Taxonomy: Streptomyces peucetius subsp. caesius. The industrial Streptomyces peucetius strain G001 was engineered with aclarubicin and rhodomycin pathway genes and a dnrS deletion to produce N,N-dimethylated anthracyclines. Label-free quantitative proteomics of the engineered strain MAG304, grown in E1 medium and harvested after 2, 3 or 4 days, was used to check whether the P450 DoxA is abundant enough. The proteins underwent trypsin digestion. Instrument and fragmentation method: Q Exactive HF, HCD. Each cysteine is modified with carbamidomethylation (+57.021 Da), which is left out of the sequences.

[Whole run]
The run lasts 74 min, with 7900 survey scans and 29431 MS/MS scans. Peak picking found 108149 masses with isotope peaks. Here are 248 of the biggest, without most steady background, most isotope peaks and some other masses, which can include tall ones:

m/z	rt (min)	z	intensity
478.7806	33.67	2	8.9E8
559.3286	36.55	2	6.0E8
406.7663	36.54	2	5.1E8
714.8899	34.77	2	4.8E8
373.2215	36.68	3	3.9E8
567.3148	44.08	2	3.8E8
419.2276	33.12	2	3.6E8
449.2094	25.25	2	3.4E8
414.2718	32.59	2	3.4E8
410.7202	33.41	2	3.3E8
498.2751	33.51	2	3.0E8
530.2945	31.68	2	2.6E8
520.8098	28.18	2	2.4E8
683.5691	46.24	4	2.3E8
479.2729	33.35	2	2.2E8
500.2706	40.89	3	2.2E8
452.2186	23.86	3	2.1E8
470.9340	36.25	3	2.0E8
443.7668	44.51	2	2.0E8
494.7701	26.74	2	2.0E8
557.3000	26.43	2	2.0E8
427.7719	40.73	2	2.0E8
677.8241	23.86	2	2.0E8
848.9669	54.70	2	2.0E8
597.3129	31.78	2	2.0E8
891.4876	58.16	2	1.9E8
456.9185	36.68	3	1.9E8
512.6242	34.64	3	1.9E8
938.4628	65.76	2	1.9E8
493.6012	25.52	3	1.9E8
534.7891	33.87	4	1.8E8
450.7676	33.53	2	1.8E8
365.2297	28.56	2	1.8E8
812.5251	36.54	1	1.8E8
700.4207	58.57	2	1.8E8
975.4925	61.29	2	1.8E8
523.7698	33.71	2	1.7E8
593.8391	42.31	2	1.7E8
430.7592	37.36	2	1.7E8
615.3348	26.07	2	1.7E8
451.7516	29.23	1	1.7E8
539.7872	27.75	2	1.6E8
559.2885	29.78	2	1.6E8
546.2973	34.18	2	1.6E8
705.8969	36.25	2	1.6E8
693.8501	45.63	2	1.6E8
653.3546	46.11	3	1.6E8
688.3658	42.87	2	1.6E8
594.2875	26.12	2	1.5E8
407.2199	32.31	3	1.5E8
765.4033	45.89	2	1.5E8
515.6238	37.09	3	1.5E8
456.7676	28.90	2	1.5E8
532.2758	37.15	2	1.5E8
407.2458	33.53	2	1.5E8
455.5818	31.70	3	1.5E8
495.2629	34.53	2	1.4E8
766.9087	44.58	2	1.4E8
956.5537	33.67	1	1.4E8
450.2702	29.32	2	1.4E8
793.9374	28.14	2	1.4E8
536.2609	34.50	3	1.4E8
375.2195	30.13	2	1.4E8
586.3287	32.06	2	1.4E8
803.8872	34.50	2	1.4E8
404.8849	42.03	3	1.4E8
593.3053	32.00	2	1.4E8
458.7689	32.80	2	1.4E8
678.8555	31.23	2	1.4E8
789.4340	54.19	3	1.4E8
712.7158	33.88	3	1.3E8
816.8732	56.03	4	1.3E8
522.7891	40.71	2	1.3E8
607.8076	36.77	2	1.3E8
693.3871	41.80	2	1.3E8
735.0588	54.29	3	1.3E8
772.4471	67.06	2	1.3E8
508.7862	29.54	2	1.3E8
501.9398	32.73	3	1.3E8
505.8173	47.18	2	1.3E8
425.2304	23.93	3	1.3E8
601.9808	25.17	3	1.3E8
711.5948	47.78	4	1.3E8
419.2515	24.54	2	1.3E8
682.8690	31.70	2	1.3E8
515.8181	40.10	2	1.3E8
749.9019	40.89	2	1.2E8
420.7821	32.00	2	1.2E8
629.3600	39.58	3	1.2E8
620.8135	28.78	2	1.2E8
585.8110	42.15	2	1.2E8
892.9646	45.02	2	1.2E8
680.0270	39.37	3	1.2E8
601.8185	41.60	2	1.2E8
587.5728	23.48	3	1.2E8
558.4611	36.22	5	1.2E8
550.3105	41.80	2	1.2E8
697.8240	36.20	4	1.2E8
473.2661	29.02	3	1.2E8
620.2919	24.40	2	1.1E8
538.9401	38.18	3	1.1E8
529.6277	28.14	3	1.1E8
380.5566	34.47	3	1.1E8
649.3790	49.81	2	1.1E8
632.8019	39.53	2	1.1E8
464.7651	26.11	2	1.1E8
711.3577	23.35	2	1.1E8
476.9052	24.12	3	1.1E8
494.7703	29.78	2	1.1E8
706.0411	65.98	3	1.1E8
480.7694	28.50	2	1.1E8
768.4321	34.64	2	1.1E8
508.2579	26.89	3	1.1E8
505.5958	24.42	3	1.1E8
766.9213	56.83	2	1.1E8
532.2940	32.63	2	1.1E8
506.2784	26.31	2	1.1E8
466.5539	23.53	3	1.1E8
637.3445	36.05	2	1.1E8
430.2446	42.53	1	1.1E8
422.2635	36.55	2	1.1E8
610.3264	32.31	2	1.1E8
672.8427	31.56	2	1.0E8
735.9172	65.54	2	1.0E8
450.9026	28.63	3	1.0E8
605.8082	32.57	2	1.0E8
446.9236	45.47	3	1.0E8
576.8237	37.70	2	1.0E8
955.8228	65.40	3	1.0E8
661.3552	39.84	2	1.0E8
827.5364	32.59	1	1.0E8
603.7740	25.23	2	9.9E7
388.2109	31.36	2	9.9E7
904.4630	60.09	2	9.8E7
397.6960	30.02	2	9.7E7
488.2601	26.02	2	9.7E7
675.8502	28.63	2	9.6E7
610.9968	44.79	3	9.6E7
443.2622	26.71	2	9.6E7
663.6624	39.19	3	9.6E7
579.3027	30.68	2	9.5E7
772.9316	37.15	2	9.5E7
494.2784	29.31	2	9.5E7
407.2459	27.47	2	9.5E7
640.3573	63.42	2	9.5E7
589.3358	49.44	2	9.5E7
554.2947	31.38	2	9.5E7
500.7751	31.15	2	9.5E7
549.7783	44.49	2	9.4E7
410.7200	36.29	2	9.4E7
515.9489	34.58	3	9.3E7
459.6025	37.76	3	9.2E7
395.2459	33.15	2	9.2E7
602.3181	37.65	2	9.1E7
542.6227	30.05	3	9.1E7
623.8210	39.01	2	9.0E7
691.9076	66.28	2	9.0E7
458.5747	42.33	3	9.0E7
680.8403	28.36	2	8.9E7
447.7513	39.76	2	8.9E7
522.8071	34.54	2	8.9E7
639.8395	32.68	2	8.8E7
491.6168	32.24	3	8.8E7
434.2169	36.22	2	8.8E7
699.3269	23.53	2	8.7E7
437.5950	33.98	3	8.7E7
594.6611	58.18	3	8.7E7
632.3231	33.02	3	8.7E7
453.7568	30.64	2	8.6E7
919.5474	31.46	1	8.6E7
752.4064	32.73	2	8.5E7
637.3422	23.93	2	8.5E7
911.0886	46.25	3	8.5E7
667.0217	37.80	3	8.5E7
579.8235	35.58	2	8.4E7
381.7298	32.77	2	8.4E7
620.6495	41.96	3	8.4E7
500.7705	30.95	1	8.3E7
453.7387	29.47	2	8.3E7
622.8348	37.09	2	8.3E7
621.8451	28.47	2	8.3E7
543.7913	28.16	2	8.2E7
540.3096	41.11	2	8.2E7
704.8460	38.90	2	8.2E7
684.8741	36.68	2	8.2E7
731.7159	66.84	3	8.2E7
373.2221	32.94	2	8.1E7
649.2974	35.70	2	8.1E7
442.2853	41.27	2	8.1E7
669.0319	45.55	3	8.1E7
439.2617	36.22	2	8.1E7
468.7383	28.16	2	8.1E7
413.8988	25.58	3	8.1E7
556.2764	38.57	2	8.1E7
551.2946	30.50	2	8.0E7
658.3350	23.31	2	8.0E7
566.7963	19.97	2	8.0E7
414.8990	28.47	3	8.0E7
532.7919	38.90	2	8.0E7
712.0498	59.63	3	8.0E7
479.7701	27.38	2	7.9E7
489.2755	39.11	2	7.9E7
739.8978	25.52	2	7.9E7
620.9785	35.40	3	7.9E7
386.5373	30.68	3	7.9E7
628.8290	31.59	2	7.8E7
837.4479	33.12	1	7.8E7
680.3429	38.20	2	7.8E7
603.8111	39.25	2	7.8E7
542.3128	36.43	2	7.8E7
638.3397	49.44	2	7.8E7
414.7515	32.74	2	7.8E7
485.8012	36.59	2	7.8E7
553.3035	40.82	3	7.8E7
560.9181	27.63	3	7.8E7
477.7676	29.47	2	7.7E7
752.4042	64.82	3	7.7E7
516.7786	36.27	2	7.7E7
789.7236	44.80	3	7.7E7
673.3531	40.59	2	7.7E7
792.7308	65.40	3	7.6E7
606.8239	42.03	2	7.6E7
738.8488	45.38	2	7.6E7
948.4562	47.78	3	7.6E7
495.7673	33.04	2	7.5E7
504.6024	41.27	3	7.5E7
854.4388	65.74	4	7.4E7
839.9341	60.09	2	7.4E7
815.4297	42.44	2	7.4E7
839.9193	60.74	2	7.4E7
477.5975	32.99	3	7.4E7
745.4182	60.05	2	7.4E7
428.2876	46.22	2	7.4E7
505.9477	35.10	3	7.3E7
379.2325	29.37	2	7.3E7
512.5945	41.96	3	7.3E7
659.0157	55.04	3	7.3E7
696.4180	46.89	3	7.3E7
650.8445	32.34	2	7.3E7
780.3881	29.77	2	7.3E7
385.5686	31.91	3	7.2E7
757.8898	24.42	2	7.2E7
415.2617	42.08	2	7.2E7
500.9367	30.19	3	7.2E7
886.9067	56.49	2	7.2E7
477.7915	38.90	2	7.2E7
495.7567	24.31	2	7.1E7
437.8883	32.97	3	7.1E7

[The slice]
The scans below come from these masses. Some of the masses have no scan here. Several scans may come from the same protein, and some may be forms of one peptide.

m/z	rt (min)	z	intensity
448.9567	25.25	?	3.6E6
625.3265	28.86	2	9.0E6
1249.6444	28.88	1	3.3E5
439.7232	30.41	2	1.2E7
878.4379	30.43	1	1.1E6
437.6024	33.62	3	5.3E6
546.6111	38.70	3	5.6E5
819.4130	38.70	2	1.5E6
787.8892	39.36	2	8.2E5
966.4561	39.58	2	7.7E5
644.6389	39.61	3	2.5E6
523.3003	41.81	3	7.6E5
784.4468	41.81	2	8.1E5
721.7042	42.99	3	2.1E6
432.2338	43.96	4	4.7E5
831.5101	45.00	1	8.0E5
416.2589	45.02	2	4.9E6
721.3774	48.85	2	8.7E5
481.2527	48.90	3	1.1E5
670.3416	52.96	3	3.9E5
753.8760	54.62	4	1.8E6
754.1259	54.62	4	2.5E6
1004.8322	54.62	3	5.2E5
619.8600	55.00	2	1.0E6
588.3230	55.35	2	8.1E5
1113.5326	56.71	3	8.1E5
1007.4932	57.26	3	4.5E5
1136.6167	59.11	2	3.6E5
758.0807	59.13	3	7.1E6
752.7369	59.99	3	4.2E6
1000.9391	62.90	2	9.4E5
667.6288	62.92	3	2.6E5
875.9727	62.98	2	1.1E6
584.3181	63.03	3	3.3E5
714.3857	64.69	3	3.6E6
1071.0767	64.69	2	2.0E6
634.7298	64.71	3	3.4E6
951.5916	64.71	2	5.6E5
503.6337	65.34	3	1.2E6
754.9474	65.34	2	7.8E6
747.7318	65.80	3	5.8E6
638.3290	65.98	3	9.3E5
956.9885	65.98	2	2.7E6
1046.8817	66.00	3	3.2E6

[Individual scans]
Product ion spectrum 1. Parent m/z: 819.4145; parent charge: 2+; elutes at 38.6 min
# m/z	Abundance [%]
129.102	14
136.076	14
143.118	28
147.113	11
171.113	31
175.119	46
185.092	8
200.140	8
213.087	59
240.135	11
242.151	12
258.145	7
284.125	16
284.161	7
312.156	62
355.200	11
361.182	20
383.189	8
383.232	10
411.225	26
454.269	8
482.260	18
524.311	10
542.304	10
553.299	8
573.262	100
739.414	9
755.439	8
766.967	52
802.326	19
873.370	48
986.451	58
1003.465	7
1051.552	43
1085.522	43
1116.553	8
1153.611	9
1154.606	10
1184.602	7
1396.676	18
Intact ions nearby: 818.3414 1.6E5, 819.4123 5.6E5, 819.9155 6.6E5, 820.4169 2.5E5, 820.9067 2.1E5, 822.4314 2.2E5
Sequence: AVAPDVVIANDPDADR, secure, 99%
From: Phospho-sugar mutase (OGH68_23005, A0ABY6ICX2)
Assigned peaks:
  175.119 y1
  361.182 y3
  573.262 y5
  802.326 y7
  873.370 y8
  986.451 y9
  1085.522 y10
  1184.602 y11
  1396.676 y13
  171.113 b2
  242.151 b3
  553.299 b6
  143.118 a2
  185.092 internal PD-CO
  213.087 internal PD
  284.125 internal APD
  312.156 internal PDV
  411.225 internal PDVV
  524.311 internal PDVVI

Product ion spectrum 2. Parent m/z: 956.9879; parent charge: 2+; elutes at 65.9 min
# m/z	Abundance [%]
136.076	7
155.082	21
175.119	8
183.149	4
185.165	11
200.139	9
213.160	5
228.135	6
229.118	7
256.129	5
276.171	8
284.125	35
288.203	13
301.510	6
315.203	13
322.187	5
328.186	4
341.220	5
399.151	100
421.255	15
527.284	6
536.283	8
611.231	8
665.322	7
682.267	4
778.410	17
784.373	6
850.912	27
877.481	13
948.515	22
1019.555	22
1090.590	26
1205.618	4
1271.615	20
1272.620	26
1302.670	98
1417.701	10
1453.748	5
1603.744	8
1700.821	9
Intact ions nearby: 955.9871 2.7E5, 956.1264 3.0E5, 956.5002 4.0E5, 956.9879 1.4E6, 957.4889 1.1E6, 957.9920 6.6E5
Sequence: VLPGEDPDAAAVLEDVFR, secure, 99%
Assigned peaks:
  175.119 y1
  322.187 y2
  421.255 y3
  536.283 y4
  665.322 y5
  778.410 y6
  877.481 y7
  948.515 y8
  1019.555 y9
  1090.590 y10
  1205.618 y11
  1302.670 y12
  1417.701 y13
  1700.821 y16
  850.912 y16^2
  213.160 b2
  185.165 a2
  155.082 internal PG
  284.125 internal PGE
  399.151 internal PGED
  611.231 internal PGEDPD

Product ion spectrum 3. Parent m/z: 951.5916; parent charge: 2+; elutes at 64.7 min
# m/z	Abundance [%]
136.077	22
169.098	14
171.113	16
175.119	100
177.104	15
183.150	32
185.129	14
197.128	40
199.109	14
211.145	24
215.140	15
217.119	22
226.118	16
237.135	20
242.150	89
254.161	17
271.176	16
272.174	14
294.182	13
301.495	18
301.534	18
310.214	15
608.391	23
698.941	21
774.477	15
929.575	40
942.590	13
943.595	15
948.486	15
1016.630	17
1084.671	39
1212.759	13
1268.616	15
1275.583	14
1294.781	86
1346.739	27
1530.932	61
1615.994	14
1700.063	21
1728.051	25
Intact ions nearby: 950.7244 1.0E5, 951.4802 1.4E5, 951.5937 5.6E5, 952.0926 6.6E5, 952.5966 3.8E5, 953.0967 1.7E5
Sequence: AAVLPRPLPTPVLAFAIR, probable, 90%
From: Phospho-sugar mutase (OGH68_23005, A0ABY6ICX2)
Assigned peaks:
  175.119 y1
  1084.671 y10
  1294.781 y12
  774.477 y14^2
  242.150 b3
  608.391 b6
  1016.630 b10
  1212.759 b12
  698.941 b14^2
  1728.051 b17
  271.176 y2-NH3
  1530.932 y14-NH3
  1700.063 a17
  942.590 prec-H2O^2
  171.113 internal AV
  183.150 internal LP-CO
  185.129 internal LA
  197.128 internal PV
  199.109 internal PT
  211.145 internal LP
  254.161 internal PR
  310.214 internal VLP

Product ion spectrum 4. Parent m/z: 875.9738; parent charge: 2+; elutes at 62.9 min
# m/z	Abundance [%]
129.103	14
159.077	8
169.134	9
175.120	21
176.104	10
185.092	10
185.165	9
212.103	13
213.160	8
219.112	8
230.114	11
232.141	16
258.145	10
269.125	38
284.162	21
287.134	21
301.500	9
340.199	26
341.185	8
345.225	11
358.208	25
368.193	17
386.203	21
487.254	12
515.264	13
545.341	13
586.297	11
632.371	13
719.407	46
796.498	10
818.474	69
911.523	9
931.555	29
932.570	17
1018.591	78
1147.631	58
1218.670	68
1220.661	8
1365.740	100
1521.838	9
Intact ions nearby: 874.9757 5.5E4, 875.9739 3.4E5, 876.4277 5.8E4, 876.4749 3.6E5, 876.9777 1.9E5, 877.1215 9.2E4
Sequence: GATGVFAESIVSSSLLGR, secure, 99%
From: Phospho-sugar mutase (OGH68_23005, A0ABY6ICX2)
Assigned peaks:
  175.120 y1
  232.141 y2
  345.225 y3
  545.341 y5
  632.371 y6
  719.407 y7
  818.474 y8
  931.555 y9
  1018.591 y10
  1147.631 y11
  1218.670 y12
  1365.740 y13
  1521.838 y15
  230.114 b3
  287.134 b4
  386.203 b5
  212.103 b3-H2O
  269.125 b4-H2O
  368.193 b5-H2O
  515.264 b6-H2O
  586.297 b7-H2O
  358.208 a5
  159.077 internal TG
  185.165 internal IV-CO
  213.160 internal IV
  219.112 internal FA
  258.145 internal TGV

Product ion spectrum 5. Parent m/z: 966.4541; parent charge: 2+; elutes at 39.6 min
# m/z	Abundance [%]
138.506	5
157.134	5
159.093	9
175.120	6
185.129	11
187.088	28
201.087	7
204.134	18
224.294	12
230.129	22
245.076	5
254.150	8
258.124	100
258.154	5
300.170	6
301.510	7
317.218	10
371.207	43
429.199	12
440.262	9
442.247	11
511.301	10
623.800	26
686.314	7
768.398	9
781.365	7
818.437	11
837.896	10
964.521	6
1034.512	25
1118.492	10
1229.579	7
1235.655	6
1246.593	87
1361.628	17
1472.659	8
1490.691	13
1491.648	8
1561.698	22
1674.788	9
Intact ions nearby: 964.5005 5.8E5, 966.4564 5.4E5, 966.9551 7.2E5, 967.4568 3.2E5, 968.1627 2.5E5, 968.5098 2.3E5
Sequence: AWLAEDPDSETRDELGK, secure, 99%
From: Phospho-sugar mutase (OGH68_23005, A0ABY6ICX2)
Assigned peaks:
  204.134 y2
  317.218 y3
  818.437 y7
  1034.512 y9
  1246.593 y11
  623.800 y11^2
  1361.628 y12
  1561.698 y14
  1674.788 y15
  837.896 y15^2
  258.124 b2
  371.207 b3
  442.247 b4
  686.314 b6
  1472.659 y13-H2O
  230.129 a2
  157.134 internal LA-CO
  185.129 internal LA
  201.087 internal AE
  245.076 internal ED
  258.154 internal TR
  300.170 internal WL
  429.199 internal LAED
  159.093 imm. W

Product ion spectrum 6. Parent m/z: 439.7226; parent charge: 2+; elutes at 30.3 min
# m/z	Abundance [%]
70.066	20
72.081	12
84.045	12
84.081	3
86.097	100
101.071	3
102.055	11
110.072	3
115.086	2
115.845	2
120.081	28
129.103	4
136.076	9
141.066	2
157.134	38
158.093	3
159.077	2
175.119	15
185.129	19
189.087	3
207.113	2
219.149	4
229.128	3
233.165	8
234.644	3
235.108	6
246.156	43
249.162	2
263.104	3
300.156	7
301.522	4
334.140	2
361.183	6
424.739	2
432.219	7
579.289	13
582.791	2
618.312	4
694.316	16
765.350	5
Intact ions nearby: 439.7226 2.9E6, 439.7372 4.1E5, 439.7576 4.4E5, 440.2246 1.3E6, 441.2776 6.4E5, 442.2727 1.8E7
Sequence: LADFADAR, secure, 99%
Assigned peaks:
  175.119 y1
  246.156 y2
  361.183 y3
  432.219 y4
  579.289 y5
  694.316 y6
  765.350 y7
  185.129 b2
  300.156 b3
  158.093 y1-NH3
  229.128 y2-NH3
  157.134 a2
  235.108 internal DF-CO
  263.104 internal DF
  334.140 internal ADF
  86.097 imm. L/I
  120.081 imm. F

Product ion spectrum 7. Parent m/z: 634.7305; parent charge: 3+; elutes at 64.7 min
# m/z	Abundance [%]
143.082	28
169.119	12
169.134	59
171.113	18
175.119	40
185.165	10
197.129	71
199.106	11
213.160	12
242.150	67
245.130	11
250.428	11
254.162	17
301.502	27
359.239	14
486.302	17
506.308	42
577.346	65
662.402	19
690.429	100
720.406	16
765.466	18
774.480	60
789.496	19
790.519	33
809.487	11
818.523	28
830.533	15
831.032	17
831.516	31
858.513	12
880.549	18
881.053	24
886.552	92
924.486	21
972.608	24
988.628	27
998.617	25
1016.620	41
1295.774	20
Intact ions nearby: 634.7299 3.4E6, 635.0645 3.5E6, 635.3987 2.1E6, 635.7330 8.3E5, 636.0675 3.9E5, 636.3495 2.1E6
The same neutral mass as scan 3, in a different charge state and at about the same time. Shared peaks include that scan's b3, b10, y1 and y14^2.
Sequence: AAVLPRPLPTPVLAFAIR, secure, 99%
From: Phospho-sugar mutase (OGH68_23005, A0ABY6ICX2)
Assigned peaks:
  175.119 y1
  359.239 y3
  506.308 y4
  577.346 y5
  690.429 y6
  789.496 y7
  886.552 y8
  774.480 y14^2
  880.549 y16^2
  143.082 b2
  242.150 b3
  818.523 b8
  1016.620 b10
  765.466 y14-H2O^2
  998.617 b10-H2O
  988.628 a10
  169.134 internal PV-CO
  171.113 internal AV
  185.165 internal VL-CO
  197.129 internal PV
  199.106 internal PT
  213.160 internal VL
  254.162 internal PR
  662.402 internal PRPLPT
  881.053 y16^2 isotope

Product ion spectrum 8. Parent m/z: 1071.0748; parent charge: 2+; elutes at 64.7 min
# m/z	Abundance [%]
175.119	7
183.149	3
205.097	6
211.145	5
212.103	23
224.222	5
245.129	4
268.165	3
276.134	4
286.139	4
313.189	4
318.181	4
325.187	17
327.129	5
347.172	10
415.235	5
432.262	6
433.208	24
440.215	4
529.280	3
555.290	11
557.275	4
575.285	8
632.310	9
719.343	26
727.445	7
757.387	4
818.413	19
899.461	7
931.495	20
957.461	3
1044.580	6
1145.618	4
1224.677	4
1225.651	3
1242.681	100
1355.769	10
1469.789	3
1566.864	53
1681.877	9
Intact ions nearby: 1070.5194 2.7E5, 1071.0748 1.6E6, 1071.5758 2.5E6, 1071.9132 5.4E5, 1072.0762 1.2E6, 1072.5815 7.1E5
Sequence: AAFGLDPNLPTLLVSGGSQGAR, secure, 99%
From: UDP-N-acetylglucosamine--N-acetylmuramyl-(pentapeptide) pyrophosphoryl-undecaprenol N-acetylglucosamine transferase (murG, A0ABY6I3R8)
Assigned peaks:
  175.119 y1
  632.310 y7
  719.343 y8
  818.413 y9
  931.495 y10
  1044.580 y11
  1145.618 y12
  1242.681 y13
  1355.769 y14
  1469.789 y15
  1681.877 y17
  347.172 b4
  575.285 b6
  899.461 b9
  1566.864 b16
  1224.677 y13-H2O
  1225.651 y13-NH3
  557.275 b6-H2O
  183.149 internal LP-CO
  205.097 internal FG
  211.145 internal LP
  212.103 internal PN
  276.134 internal AFG
  286.139 internal GLD
  318.181 internal FGL
  325.187 internal PNL
  327.129 internal DPN
  433.208 internal FGLD
  440.215 internal LDPN

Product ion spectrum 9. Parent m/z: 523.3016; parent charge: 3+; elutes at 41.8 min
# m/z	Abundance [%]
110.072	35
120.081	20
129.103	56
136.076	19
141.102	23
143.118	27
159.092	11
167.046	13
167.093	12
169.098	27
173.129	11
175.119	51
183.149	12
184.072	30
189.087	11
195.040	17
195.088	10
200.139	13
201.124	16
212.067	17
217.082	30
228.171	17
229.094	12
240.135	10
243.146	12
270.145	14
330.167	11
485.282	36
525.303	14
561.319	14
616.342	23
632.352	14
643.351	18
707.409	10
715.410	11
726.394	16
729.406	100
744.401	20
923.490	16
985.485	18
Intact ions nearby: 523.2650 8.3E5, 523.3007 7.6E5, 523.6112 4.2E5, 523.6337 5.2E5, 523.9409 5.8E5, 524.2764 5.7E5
Sequence: TPAALAVTVTGTPAAAR, probable, 90%
Assigned peaks:
  175.119 y1
  485.282 y5
  243.146 y5^2
  643.351 y7
  744.401 y8
  270.145 b3
  525.303 b6
  726.394 y8-H2O
  707.409 b8-H2O
  240.135 internal PAA

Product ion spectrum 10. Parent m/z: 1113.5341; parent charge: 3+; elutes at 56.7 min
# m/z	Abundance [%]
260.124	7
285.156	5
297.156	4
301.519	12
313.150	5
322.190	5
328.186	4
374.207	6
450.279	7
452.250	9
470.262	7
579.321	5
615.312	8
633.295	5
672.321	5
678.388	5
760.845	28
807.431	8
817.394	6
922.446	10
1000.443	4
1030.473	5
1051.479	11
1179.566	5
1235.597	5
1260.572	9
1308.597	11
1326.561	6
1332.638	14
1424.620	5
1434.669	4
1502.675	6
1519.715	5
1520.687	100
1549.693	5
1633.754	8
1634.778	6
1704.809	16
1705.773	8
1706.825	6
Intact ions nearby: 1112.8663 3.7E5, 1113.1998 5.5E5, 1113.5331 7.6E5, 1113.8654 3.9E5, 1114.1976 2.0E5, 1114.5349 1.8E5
Sequence: TGTPIYGSDGVLDDAGIAIPDEQEDEVEKFR as its M+2 isotope, probable, 90%
From: Bifunctional nuclease family protein (OGH68_05570, A0ABY6I1Z0)
Assigned peaks:
  322.190 y2
  450.279 y3
  579.321 y4
  678.388 y5
  807.431 y6
  922.446 y7
  1179.566 y9
  1308.597 y10
  1520.687 y12
  760.845 y12^2
  1633.754 y13
  817.394 y13^2
  1704.809 y14
  260.124 b3
  470.262 b5
  1519.715 b16
  1502.675 y12-H2O
  452.250 b5-H2O
  615.312 b6-H2O
  1030.473 b11-H2O
  328.186 internal VLD
  374.207 internal PIY

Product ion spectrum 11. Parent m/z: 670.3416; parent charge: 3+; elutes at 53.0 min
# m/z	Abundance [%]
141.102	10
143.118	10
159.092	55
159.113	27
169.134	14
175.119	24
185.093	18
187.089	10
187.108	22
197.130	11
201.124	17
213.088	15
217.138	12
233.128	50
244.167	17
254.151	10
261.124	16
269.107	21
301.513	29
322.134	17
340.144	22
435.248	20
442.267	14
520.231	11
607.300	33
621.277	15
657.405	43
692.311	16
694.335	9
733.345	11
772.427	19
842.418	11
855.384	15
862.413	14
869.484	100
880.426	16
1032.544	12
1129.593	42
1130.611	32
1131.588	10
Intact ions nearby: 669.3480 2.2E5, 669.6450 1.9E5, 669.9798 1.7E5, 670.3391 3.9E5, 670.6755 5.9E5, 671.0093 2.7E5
Sequence: HMAPVAWSPYPDAAQVLR, secure, 98%
Assigned peaks:
  175.119 y1
  657.405 y6
  772.427 y7
  869.484 y8
  435.248 y8^2
  1032.544 y9
  1129.593 y10
  269.107 b2
  340.144 b3
  607.300 b6
  880.426 b8
  322.134 b3-H2O
  862.413 b8-H2O
  169.134 internal PV-CO
  185.093 internal SP
  197.130 internal PV
  213.088 internal PD
  233.128 internal PY-CO
  261.124 internal PY
  159.092 imm. W

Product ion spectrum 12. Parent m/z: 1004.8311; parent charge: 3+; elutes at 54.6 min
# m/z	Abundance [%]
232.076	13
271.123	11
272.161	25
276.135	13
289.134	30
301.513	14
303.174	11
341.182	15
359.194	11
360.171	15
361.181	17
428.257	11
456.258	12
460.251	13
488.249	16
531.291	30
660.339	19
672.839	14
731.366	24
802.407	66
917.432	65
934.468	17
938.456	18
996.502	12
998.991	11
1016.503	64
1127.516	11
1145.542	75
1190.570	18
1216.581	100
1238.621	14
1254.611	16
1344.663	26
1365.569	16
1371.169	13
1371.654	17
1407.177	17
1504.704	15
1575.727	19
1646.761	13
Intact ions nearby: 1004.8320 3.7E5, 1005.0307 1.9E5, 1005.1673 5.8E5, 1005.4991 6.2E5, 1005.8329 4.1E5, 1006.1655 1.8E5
Sequence: TVASFQNTKFELAACKAEVDAAEAVADR, secure, 99%
Assigned peaks:
  361.181 y3
  460.251 y4
  531.291 y5
  660.339 y6
  731.366 y7
  802.407 y8
  917.432 y9
  1016.503 y10
  1145.542 y11
  1216.581 y12
  1344.663 y13
  672.839 y13^2
  1504.704 y14
  1575.727 y15
  1646.761 y16
  1371.169 y25^2
  272.161 b3
  359.194 b4
  934.468 b17^2
  998.991 b18^2
  1127.516 y11-H2O
  341.182 b4-H2O
  488.249 b5-H2O
  232.076 internal AC
  276.135 internal FQ
  289.134 internal CK
  360.171 internal ACK

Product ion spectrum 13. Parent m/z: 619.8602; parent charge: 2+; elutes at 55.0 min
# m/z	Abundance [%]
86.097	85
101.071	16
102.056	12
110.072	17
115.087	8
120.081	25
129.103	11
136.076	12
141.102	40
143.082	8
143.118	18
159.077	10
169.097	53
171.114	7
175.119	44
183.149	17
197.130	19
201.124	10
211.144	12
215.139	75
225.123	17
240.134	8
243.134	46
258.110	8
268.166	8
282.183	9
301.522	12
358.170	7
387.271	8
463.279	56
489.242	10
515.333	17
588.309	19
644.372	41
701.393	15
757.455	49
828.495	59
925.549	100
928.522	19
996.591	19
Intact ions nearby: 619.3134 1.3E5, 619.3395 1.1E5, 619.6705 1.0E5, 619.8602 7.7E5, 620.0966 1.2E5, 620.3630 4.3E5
Sequence: ELAPALEQLVR, secure, 99%
Assigned peaks:
  175.119 y1
  387.271 y3
  515.333 y4
  644.372 y5
  757.455 y6
  828.495 y7
  925.549 y8
  463.279 y8^2
  996.591 y9
  243.134 b2
  225.123 b2-H2O
  102.056 a1
  215.139 a2
  141.102 internal AP-CO
  169.097 internal AP
  240.134 internal APA
  258.110 internal EQ
  282.183 internal LAP
  86.097 imm. L/I
  101.071 imm. Q

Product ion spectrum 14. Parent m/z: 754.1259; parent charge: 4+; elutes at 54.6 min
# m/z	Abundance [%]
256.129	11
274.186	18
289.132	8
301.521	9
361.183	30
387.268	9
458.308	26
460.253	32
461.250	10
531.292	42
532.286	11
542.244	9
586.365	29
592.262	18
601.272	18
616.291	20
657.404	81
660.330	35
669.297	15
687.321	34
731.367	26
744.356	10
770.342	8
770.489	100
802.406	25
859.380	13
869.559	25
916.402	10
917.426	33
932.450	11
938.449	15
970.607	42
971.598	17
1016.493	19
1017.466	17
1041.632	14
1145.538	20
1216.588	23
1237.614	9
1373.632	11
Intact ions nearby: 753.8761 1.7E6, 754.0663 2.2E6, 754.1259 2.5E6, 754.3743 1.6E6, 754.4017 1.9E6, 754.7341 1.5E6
Sequence: TVASFQNTKFELAACKAEVDAAEAVADR as its M+1 isotope, probable, 85%
Assigned peaks:
  361.183 y3
  460.253 y4
  531.292 y5
  660.330 y6
  731.367 y7
  802.406 y8
  917.426 y9
  1016.493 y10
  1145.538 y11
  1216.588 y12
  744.356 y14-NH3^2

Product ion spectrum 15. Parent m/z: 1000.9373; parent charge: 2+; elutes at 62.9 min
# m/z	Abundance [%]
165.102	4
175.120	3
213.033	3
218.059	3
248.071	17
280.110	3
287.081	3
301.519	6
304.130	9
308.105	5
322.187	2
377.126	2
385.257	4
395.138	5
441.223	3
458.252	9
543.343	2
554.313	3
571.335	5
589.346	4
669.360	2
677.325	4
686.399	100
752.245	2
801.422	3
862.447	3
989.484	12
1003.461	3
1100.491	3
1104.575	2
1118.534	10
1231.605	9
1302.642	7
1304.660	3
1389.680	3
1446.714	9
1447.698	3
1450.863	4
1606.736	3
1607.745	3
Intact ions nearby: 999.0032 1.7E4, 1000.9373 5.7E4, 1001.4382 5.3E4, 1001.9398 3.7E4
Sequence: SCFCGSALEGMDPGFRLP, secure, 99%
Assigned peaks:
  385.257 y3
  589.346 y5
  686.399 y6
  801.422 y7
  989.484 y9
  1118.534 y10
  1231.605 y11
  1302.642 y12
  1389.680 y13
  1446.714 y14
  1606.736 y15
  248.071 b2
  395.138 b3
  669.360 y6-NH3
  377.126 b3-H2O
  752.245 b7-H2O
  218.059 internal CG
  280.110 internal CF-CO
  308.105 internal CF
  458.252 internal PGFR
  571.335 internal PGFRL
  1607.745 y15 isotope

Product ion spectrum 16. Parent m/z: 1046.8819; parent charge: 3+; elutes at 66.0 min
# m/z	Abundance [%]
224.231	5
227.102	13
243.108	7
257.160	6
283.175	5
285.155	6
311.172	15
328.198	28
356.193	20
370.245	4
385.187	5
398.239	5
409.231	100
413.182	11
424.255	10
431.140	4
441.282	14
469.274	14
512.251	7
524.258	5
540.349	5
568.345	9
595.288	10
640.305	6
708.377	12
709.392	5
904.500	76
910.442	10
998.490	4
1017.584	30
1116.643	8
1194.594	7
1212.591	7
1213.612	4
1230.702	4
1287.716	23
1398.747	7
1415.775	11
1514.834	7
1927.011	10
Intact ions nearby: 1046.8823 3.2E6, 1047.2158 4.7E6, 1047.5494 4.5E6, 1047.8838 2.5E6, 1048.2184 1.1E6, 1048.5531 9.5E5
Sequence: AGGGLLVDDAELTPEWVQGNVLPVLADPHR, secure, 99%
From: UDP-N-acetylglucosamine--N-acetylmuramyl-(pentapeptide) pyrophosphoryl-undecaprenol N-acetylglucosamine transferase (murG, A0ABY6I3R8)
Assigned peaks:
  409.231 y3
  524.258 y4
  595.288 y5
  708.377 y6
  904.500 y8
  1017.584 y9
  1116.643 y10
  1230.702 y11
  1287.716 y12
  1415.775 y13
  1514.834 y14
  1927.011 y17
  243.108 b4
  356.193 b5
  469.274 b6
  568.345 b7
  1398.747 y13-NH3
  1194.594 b13-H2O
  328.198 a5
  441.282 a6
  540.349 a7
  227.102 internal PE
  285.155 internal VQG
  413.182 internal PEW
  424.255 internal NVLP
  431.140 internal DDAE
  512.251 internal PEWV
  640.305 internal PEWVQ

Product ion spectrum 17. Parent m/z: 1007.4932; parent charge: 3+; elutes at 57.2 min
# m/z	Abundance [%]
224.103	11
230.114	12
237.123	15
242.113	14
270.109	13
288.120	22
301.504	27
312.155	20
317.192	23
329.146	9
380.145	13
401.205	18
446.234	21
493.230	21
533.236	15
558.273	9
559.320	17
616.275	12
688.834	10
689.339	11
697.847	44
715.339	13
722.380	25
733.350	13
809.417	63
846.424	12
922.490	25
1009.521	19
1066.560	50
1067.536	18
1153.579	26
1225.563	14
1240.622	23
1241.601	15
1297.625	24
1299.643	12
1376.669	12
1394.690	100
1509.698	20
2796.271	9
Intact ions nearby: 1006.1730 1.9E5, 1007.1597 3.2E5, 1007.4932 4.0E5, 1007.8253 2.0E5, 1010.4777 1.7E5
Sequence: ISEAPSYGQTVLTYDPGSSGSLSYLEAAR as its M+1 isotope, secure, 99%
From: ParA family protein (OGH68_18605, A0ABY6IHT5)
Assigned peaks:
  317.192 y3
  446.234 y4
  559.320 y5
  722.380 y6
  809.417 y7
  922.490 y8
  1009.521 y9
  1066.560 y10
  1153.579 y11
  1240.622 y12
  1297.625 y13
  1394.690 y14
  697.847 y14^2
  1509.698 y15
  401.205 b4
  1376.669 y14-H2O
  688.834 y14-H2O^2
  689.339 y14-NH3^2
  312.155 b3-H2O
  224.103 internal PGS-H2O
  230.114 internal QT
  242.113 internal PGS
  270.109 internal DPG
  288.120 internal SEA
  329.146 internal PGSS
  380.145 internal TYD
  493.230 internal LTYD
  533.236 internal PSYGQ

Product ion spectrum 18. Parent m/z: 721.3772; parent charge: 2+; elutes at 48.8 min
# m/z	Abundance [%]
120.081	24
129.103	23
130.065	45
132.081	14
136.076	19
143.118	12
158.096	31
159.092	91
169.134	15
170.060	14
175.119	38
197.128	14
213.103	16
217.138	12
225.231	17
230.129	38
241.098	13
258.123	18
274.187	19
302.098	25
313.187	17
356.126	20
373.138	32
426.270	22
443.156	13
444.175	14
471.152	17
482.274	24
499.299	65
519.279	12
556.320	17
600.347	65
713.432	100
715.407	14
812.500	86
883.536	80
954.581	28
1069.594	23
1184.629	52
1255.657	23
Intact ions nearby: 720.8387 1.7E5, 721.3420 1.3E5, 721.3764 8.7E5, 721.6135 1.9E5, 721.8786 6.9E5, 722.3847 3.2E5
Sequence: WADDAAVLTPGGLR, secure, 99%
Assigned peaks:
  175.119 y1
  499.299 y5
  600.347 y6
  713.432 y7
  812.500 y8
  883.536 y9
  954.581 y10
  1069.594 y11
  1184.629 y12
  1255.657 y13
  258.123 b2
  482.274 y5-NH3
  230.129 a2
  302.098 internal ADD
  373.138 internal ADDA
  159.092 imm. W

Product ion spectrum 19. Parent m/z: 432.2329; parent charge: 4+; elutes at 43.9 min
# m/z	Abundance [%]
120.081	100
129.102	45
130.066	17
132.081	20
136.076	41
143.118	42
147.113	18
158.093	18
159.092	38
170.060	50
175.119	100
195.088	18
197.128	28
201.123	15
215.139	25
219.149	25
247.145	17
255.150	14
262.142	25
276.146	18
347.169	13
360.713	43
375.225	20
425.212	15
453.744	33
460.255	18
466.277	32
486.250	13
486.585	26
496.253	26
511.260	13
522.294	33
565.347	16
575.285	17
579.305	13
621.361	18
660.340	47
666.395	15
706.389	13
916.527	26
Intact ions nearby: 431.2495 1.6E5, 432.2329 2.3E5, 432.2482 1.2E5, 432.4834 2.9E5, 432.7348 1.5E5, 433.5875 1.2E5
Sequence: LGVHGLGADADFLRER, favoured, 70%; or IGVHGLGADADFLRER, outside chance, 25%
I/L variants: identical fragment masses.
Assigned peaks (best match):
  175.119 y1
  460.255 y3
  360.713 y5^2
  453.744 y7^2
  511.260 y8^2
  575.285 y10^2
  660.340 y12^2
  486.250 y13^3
  158.093 y1-NH3
  143.118 a2
  120.081 imm. F

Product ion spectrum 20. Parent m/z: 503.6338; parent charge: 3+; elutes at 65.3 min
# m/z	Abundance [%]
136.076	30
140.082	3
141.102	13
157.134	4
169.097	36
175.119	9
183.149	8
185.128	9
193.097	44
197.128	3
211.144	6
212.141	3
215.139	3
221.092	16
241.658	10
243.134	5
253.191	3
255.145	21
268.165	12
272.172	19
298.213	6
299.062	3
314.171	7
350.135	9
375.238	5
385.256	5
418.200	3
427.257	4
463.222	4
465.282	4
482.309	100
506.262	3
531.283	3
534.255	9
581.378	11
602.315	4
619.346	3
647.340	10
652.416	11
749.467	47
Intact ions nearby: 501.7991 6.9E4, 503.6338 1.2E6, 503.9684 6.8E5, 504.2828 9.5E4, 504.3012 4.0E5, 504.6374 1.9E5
Sequence: GYELALIPAVPLPR, secure, 99%
From: UDP-N-acetylglucosamine--N-acetylmuramyl-(pentapeptide) pyrophosphoryl-undecaprenol N-acetylglucosamine transferase (murG, A0ABY6I3R8)
Assigned peaks:
  175.119 y1
  272.172 y2
  385.256 y3
  482.309 y4
  241.658 y4^2
  581.378 y5
  652.416 y6
  749.467 y7
  375.238 y7^2
  221.092 b2
  350.135 b3
  463.222 b4
  534.255 b5
  647.340 b6
  255.145 y2-NH3
  465.282 y4-NH3
  193.097 a2
  506.262 a5
  619.346 a6
  141.102 internal PA-CO
  157.134 internal LA-CO
  169.097 internal PA
  183.149 internal IP-CO
  185.128 internal LA
  197.128 internal VP
  211.144 internal IP
  215.139 internal EL-CO
  243.134 internal EL
  268.165 internal PAV
  298.213 internal LAL
  314.171 internal ELA
  427.257 internal ELAL
  136.076 imm. Y

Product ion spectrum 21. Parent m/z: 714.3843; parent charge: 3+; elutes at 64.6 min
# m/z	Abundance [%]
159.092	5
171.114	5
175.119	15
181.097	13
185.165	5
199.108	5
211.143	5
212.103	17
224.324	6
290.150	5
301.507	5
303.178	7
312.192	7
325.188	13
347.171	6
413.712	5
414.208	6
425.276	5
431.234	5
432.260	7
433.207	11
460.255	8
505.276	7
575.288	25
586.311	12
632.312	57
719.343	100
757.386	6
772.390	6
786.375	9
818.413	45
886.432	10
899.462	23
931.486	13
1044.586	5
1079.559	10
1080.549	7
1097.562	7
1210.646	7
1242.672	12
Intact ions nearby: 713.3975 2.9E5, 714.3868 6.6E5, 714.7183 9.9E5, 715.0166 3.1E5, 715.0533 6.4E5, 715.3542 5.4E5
The same neutral mass as scan 8, at another charge and at about the same time. Shared peaks include scan 8's b9, y1, y7, y8, y9, y10, y11 and y13.
Sequence: AAFGLDPNLPTLLVSGGSQGAR, secure, 99%
From: UDP-N-acetylglucosamine--N-acetylmuramyl-(pentapeptide) pyrophosphoryl-undecaprenol N-acetylglucosamine transferase (murG, A0ABY6I3R8)
Assigned peaks:
  175.119 y1
  303.178 y3
  431.234 y4
  632.312 y7
  719.343 y8
  818.413 y9
  931.486 y10
  1044.586 y11
  1242.672 y13
  290.150 b3
  347.171 b4
  460.255 b5
  575.288 b6
  786.375 b8
  899.462 b9
  1097.562 b11
  1210.646 b12
  414.208 y4-NH3
  1079.559 b11-H2O
  432.260 a5
  171.114 internal GL
  181.097 internal PT-H2O
  199.108 internal PT
  211.143 internal LP
  212.103 internal PN
  312.192 internal LPT
  325.188 internal PNL
  425.276 internal LPTL
  433.207 internal FGLD

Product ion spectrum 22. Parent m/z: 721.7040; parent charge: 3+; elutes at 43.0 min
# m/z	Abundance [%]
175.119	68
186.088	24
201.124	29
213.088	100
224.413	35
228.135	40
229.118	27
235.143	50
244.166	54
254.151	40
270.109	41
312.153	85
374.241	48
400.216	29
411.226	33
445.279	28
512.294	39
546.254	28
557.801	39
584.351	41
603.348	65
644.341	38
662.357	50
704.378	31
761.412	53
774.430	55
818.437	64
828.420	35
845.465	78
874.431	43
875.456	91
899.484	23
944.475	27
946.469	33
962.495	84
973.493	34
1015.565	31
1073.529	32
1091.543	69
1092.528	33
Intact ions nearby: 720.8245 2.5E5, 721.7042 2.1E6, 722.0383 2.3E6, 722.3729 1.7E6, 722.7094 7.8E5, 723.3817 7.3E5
Sequence: unknown

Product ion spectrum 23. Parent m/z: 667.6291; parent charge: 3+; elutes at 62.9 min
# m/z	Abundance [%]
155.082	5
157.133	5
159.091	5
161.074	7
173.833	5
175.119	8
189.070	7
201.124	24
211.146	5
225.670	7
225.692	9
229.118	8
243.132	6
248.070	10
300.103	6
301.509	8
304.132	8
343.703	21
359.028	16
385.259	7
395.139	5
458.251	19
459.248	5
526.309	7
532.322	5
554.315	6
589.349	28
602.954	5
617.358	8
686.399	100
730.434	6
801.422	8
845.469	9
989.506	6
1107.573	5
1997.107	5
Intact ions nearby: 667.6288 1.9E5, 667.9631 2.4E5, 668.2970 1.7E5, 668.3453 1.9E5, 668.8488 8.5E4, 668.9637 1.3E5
Same neutral mass as scan 15, at another charge and at about the same time. The peaks in common include that scan's b2, b3, y3, y5, y6, y7 and y9.
Sequence: SCFCGSALEGMDPGFRLP, probable, 90%
Assigned peaks:
  385.259 y3
  532.322 y4
  589.349 y5
  686.399 y6
  343.703 y6^2
  801.422 y7
  989.506 y9
  248.070 b2
  395.139 b3
  211.146 y2-H2O
  155.082 internal PG
  161.074 internal GM-CO
  189.070 internal GM
  243.132 internal LE
  458.251 internal PGFR

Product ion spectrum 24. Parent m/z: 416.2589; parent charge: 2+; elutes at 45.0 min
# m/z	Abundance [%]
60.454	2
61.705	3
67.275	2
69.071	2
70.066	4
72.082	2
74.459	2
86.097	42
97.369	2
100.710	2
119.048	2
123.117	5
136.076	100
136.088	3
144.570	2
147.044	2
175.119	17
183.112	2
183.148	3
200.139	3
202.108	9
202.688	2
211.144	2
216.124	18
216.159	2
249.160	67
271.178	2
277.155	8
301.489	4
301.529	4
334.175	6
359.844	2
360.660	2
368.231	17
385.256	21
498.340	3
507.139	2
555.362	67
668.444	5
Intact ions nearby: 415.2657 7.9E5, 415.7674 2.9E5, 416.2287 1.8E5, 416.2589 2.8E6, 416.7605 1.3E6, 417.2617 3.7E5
Sequence: YIGIPLR, secure, 99%
From: UDP-N-acetylglucosamine--N-acetylmuramyl-(pentapeptide) pyrophosphoryl-undecaprenol N-acetylglucosamine transferase (murG, A0ABY6I3R8)
Assigned peaks:
  175.119 y1
  385.256 y3
  498.340 y4
  555.362 y5
  668.444 y6
  277.155 b2
  334.175 b3
  271.178 y2-NH3
  368.231 y3-NH3
  249.160 a2
  183.148 internal IP-CO
  211.144 internal IP
  70.066 imm. P
  86.097 imm. L/I
  136.076 imm. Y

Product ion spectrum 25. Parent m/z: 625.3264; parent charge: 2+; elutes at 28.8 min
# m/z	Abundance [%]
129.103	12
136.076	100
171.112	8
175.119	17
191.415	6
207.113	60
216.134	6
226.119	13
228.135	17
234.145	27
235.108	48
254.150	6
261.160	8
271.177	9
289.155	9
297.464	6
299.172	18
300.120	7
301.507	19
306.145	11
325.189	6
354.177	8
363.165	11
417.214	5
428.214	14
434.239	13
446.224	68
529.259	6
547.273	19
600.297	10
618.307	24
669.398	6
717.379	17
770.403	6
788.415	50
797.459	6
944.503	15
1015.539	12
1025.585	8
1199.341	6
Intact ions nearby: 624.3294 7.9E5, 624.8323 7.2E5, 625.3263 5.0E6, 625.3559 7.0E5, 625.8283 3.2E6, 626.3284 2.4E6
Sequence: YAAGVAVATPDSK, secure, 99%
From: UDP-N-acetylglucosamine--N-acetylmuramyl-(pentapeptide) pyrophosphoryl-undecaprenol N-acetylglucosamine transferase (murG, A0ABY6I3R8)
Assigned peaks:
  234.145 y2
  446.224 y4
  547.273 y5
  618.307 y6
  717.379 y7
  788.415 y8
  944.503 y10
  1015.539 y11
  235.108 b2
  306.145 b3
  363.165 b4
  129.103 y1-H2O
  216.134 y2-H2O
  428.214 y4-H2O
  529.259 y5-H2O
  600.297 y6-H2O
  770.403 y8-H2O
  207.113 a2
  171.112 internal VA
  228.135 internal AGV
  299.172 internal AAGV
  300.120 internal PDS
  136.076 imm. Y

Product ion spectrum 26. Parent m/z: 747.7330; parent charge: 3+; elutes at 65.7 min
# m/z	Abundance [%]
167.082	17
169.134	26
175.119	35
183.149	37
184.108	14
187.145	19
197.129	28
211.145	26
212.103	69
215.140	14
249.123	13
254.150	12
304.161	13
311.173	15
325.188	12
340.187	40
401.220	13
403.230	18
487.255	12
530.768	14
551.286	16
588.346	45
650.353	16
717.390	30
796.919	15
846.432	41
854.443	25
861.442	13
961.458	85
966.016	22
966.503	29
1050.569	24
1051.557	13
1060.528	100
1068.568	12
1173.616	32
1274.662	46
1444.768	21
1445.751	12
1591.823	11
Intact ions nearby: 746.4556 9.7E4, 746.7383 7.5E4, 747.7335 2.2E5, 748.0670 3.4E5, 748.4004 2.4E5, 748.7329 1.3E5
Sequence: VPNPLEFGITIVDEEGKVER, secure, 99%
Assigned peaks:
  175.119 y1
  304.161 y2
  403.230 y3
  588.346 y5
  717.390 y6
  846.432 y7
  961.458 y8
  1060.528 y9
  530.768 y9^2
  1173.616 y10
  1274.662 y11
  1444.768 y13
  1591.823 y14
  966.016 y17^2
  197.129 b2
  311.173 b3
  650.353 b6
  854.443 b8
  1068.568 b10
  1050.569 b10-H2O
  1051.557 b10-NH3
  169.134 a2
  183.149 internal PL-CO
  184.108 internal PN-CO
  187.145 internal IT-CO
  211.145 internal PL
  212.103 internal PN
  215.140 internal IT
  325.188 internal NPL
  340.187 internal PLE
  487.255 internal PLEF
  551.286 internal PNPLE

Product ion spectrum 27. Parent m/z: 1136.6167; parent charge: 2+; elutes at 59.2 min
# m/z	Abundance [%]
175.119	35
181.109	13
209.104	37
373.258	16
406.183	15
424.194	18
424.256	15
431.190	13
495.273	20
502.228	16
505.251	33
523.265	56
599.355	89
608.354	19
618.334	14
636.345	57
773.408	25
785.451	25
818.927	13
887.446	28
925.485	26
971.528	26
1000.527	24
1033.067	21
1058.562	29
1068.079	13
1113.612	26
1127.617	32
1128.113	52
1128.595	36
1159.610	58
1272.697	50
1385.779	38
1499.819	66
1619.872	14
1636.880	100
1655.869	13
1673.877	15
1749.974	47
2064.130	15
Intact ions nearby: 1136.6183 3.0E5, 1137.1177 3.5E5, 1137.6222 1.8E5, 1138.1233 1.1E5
Sequence: HAGGTVIHNLITSWSVPEVVR, secure, 99%
Assigned peaks:
  175.119 y1
  373.258 y3
  599.355 y5
  785.451 y7
  971.528 y8
  1058.562 y9
  1159.610 y10
  1272.697 y11
  1385.779 y12
  1499.819 y13
  1636.880 y14
  1749.974 y15
  2064.130 y19
  1068.079 y20^2
  209.104 b2
  424.194 b5
  523.265 b6
  636.345 b7
  773.408 b8
  887.446 b9
  1000.527 b10
  1113.612 b11
  1673.877 b16
  1619.872 y14-NH3
  406.183 b5-H2O
  505.251 b6-H2O
  618.334 b7-H2O
  1655.869 b16-H2O
  181.109 a2
  608.354 a7
  1127.617 prec-H2O^2
  1128.113 prec-NH3^2

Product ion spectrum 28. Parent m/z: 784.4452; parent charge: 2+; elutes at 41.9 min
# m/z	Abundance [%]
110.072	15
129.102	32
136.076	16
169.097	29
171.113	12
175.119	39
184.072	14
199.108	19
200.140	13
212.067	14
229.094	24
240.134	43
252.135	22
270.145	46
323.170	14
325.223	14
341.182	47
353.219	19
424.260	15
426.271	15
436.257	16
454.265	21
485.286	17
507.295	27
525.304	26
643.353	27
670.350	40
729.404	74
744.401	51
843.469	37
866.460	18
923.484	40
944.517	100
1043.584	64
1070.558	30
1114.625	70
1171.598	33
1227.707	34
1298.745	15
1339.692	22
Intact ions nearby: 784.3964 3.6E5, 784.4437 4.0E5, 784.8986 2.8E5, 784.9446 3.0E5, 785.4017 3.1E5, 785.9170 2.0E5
Same neutral mass as scan 9, in a different charge state and at about the same time. The peaks in common include that scan's b3, b6, y1, y5, y7 and y8.
Sequence: TPAALAVTVTGTPAAAR, secure, 99%
Assigned peaks:
  175.119 y1
  485.286 y5
  643.353 y7
  744.401 y8
  843.469 y9
  944.517 y10
  1043.584 y11
  1114.625 y12
  1227.707 y13
  1298.745 y14
  199.108 b2
  270.145 b3
  341.182 b4
  454.265 b5
  525.304 b6
  252.135 b3-H2O
  323.170 b4-H2O
  436.257 b5-H2O
  507.295 b6-H2O
  171.113 a2
  426.271 a5
  169.097 internal PA
  240.134 internal PAA
  353.219 internal PAAL

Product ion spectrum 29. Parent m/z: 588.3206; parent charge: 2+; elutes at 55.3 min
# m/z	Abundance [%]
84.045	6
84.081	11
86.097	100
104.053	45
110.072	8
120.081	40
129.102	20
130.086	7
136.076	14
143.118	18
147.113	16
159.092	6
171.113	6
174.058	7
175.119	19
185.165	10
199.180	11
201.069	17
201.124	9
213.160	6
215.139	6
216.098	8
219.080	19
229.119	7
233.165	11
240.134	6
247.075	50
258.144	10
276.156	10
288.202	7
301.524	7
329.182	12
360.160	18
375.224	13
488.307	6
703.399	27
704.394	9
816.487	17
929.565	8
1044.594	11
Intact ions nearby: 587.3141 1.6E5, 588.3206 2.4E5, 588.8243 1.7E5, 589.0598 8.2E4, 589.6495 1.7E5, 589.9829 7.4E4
Sequence: MDLLNTLVEK, secure, 99%
From: Biotin synthase (bioB, A0ABY6I1J7)
Assigned peaks:
  147.113 y1
  276.156 y2
  375.224 y3
  488.307 y4
  703.399 y6
  816.487 y7
  929.565 y8
  1044.594 y9
  247.075 b2
  360.160 b3
  129.102 y1-H2O
  130.086 y1-NH3
  258.144 y2-H2O
  219.080 a2
  185.165 internal LV-CO
  201.124 internal DL-CO
  213.160 internal LV
  215.139 internal TL
  216.098 internal NT
  229.119 internal DL
  329.182 internal LNT
  84.045 imm. E-H2O
  84.081 imm. K-NH3
  86.097 imm. L/I
  104.053 imm. M

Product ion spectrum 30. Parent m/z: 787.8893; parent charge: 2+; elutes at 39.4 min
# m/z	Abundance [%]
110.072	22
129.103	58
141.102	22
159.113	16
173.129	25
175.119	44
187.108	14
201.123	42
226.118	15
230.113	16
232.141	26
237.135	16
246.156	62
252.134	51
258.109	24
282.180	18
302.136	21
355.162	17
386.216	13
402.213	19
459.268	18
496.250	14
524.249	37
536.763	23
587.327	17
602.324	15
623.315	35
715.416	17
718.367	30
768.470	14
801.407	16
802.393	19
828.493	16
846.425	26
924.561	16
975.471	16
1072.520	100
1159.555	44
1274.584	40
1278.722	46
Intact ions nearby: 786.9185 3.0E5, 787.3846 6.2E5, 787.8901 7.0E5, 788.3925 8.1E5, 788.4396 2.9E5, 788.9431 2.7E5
Sequence: LSVDSPEQMQNLGR as its M+1 isotope, secure, 99%
Assigned peaks:
  175.119 y1
  232.141 y2
  459.268 y4
  587.327 y5
  718.367 y6
  846.425 y7
  975.471 y8
  1072.520 y9
  536.763 y9^2
  1159.555 y10
  1274.584 y11
  201.123 b2
  282.180 b3-H2O
  173.129 a2
  159.113 internal SV-CO
  187.108 internal SV
  230.113 internal EQ-CO
  258.109 internal EQ
  302.136 internal SVD
  355.162 internal PEQ

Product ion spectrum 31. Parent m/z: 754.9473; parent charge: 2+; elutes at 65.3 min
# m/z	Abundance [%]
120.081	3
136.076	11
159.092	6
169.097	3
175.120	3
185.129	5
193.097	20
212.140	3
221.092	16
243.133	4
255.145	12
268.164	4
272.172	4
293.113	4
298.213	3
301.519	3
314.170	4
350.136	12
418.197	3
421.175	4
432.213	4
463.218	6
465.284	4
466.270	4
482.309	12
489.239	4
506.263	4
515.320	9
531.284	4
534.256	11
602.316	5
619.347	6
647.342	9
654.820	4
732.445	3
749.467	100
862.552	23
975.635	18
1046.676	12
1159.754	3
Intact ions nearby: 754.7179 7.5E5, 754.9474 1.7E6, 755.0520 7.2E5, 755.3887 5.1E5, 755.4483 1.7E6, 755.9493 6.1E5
The same neutral mass as scan 20, in a different charge state and at about the same time. The peaks in common include scan 20's b3, b4, b5, b6, y1, y2, y4 and y7.
Sequence: GYELALIPAVPLPR, secure, 99%
From: UDP-N-acetylglucosamine--N-acetylmuramyl-(pentapeptide) pyrophosphoryl-undecaprenol N-acetylglucosamine transferase (murG, A0ABY6I3R8)
Assigned peaks:
  175.120 y1
  272.172 y2
  482.309 y4
  749.467 y7
  862.552 y8
  975.635 y9
  1046.676 y10
  1159.754 y11
  221.092 b2
  350.136 b3
  463.218 b4
  534.256 b5
  647.342 b6
  255.145 y2-NH3
  465.284 y4-NH3
  732.445 y7-NH3
  193.097 a2
  506.263 a5
  619.347 a6
  169.097 internal PA
  185.129 internal LA
  243.133 internal EL
  268.164 internal PAV
  293.113 internal YE
  298.213 internal LAL
  314.170 internal ELA
  136.076 imm. Y

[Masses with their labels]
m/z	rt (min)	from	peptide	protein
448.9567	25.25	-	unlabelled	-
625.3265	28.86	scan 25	YAAGVAVATPDSK	murG
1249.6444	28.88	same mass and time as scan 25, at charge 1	YAAGVAVATPDSK	murG
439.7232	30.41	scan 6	LADFADAR	-
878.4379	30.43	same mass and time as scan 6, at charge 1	LADFADAR	-
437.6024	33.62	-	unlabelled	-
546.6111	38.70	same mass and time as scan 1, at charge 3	AVAPDVVIANDPDADR	Phospho-sugar mutase (A0ABY6ICX2)
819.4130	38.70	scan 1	AVAPDVVIANDPDADR	Phospho-sugar mutase (A0ABY6ICX2)
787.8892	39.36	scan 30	LSVDSPEQMQNLGR as its M+1 isotope	-
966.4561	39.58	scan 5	AWLAEDPDSETRDELGK	Phospho-sugar mutase (A0ABY6ICX2)
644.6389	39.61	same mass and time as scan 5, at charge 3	AWLAEDPDSETRDELGK	Phospho-sugar mutase (A0ABY6ICX2)
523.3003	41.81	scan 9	TPAALAVTVTGTPAAAR	-
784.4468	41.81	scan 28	TPAALAVTVTGTPAAAR	-
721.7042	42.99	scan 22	unlabelled	-
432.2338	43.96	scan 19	LGVHGLGADADFLRER (I or L uncertain)	-
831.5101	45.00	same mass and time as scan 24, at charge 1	YIGIPLR	murG
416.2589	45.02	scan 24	YIGIPLR	murG
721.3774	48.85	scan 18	WADDAAVLTPGGLR	-
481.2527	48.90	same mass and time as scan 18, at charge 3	WADDAAVLTPGGLR	-
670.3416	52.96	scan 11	HMAPVAWSPYPDAAQVLR	-
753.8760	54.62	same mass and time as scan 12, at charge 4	TVASFQNTKFELAACKAEVDAAEAVADR	-
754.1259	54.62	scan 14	TVASFQNTKFELAACKAEVDAAEAVADR as its M+1 isotope	-
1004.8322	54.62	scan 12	TVASFQNTKFELAACKAEVDAAEAVADR	-
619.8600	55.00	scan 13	ELAPALEQLVR	-
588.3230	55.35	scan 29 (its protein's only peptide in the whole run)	MDLLNTLVEK	bioB (rests on one peptide)
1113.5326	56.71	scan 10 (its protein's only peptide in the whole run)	TGTPIYGSDGVLDDAGIAIPDEQEDEVEKFR as its M+2 isotope	Bifunctional nuclease family protein (A0ABY6I1Z0) (rests on one peptide)
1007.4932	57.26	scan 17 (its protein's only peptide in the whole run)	ISEAPSYGQTVLTYDPGSSGSLSYLEAAR as its M+1 isotope	ParA family protein (A0ABY6IHT5) (rests on one peptide)
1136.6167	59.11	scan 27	HAGGTVIHNLITSWSVPEVVR	-
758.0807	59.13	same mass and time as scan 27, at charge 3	HAGGTVIHNLITSWSVPEVVR	-
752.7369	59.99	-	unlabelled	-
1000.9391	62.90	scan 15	SCFCGSALEGMDPGFRLP	-
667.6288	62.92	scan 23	SCFCGSALEGMDPGFRLP	-
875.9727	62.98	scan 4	GATGVFAESIVSSSLLGR	Phospho-sugar mutase (A0ABY6ICX2)
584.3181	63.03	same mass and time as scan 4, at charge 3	GATGVFAESIVSSSLLGR	Phospho-sugar mutase (A0ABY6ICX2)
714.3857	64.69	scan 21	AAFGLDPNLPTLLVSGGSQGAR	murG
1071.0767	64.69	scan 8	AAFGLDPNLPTLLVSGGSQGAR	murG
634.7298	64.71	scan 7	AAVLPRPLPTPVLAFAIR	Phospho-sugar mutase (A0ABY6ICX2)
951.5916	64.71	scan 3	AAVLPRPLPTPVLAFAIR	Phospho-sugar mutase (A0ABY6ICX2)
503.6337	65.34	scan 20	GYELALIPAVPLPR	murG
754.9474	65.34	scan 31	GYELALIPAVPLPR	murG
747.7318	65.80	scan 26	VPNPLEFGITIVDEEGKVER	-
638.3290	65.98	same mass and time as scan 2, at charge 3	VLPGEDPDAAAVLEDVFR	-
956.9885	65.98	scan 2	VLPGEDPDAAAVLEDVFR	-
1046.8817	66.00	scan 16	AGGGLLVDDAELTPEWVQGNVLPVLADPHR	murG

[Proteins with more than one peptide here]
- Scans 1, 3, 4, 5 and 7: 4 peptides of Phospho-sugar mutase (OGH68_23005, A0ABY6ICX2). These scans cover residues 11-27, 117-134, 284-299 and 333-350 of its 549 residues.
- Scans 8, 16, 20, 21, 24, 25 and 31: 5 peptides of UDP-N-acetylglucosamine--N-acetylmuramyl-(pentapeptide) pyrophosphoryl-undecaprenol N-acetylglucosamine transferase (murG, A0ABY6I3R8). These scans cover residues 51-64, 137-149, 155-161, 178-199 and 301-330 of its 364 residues.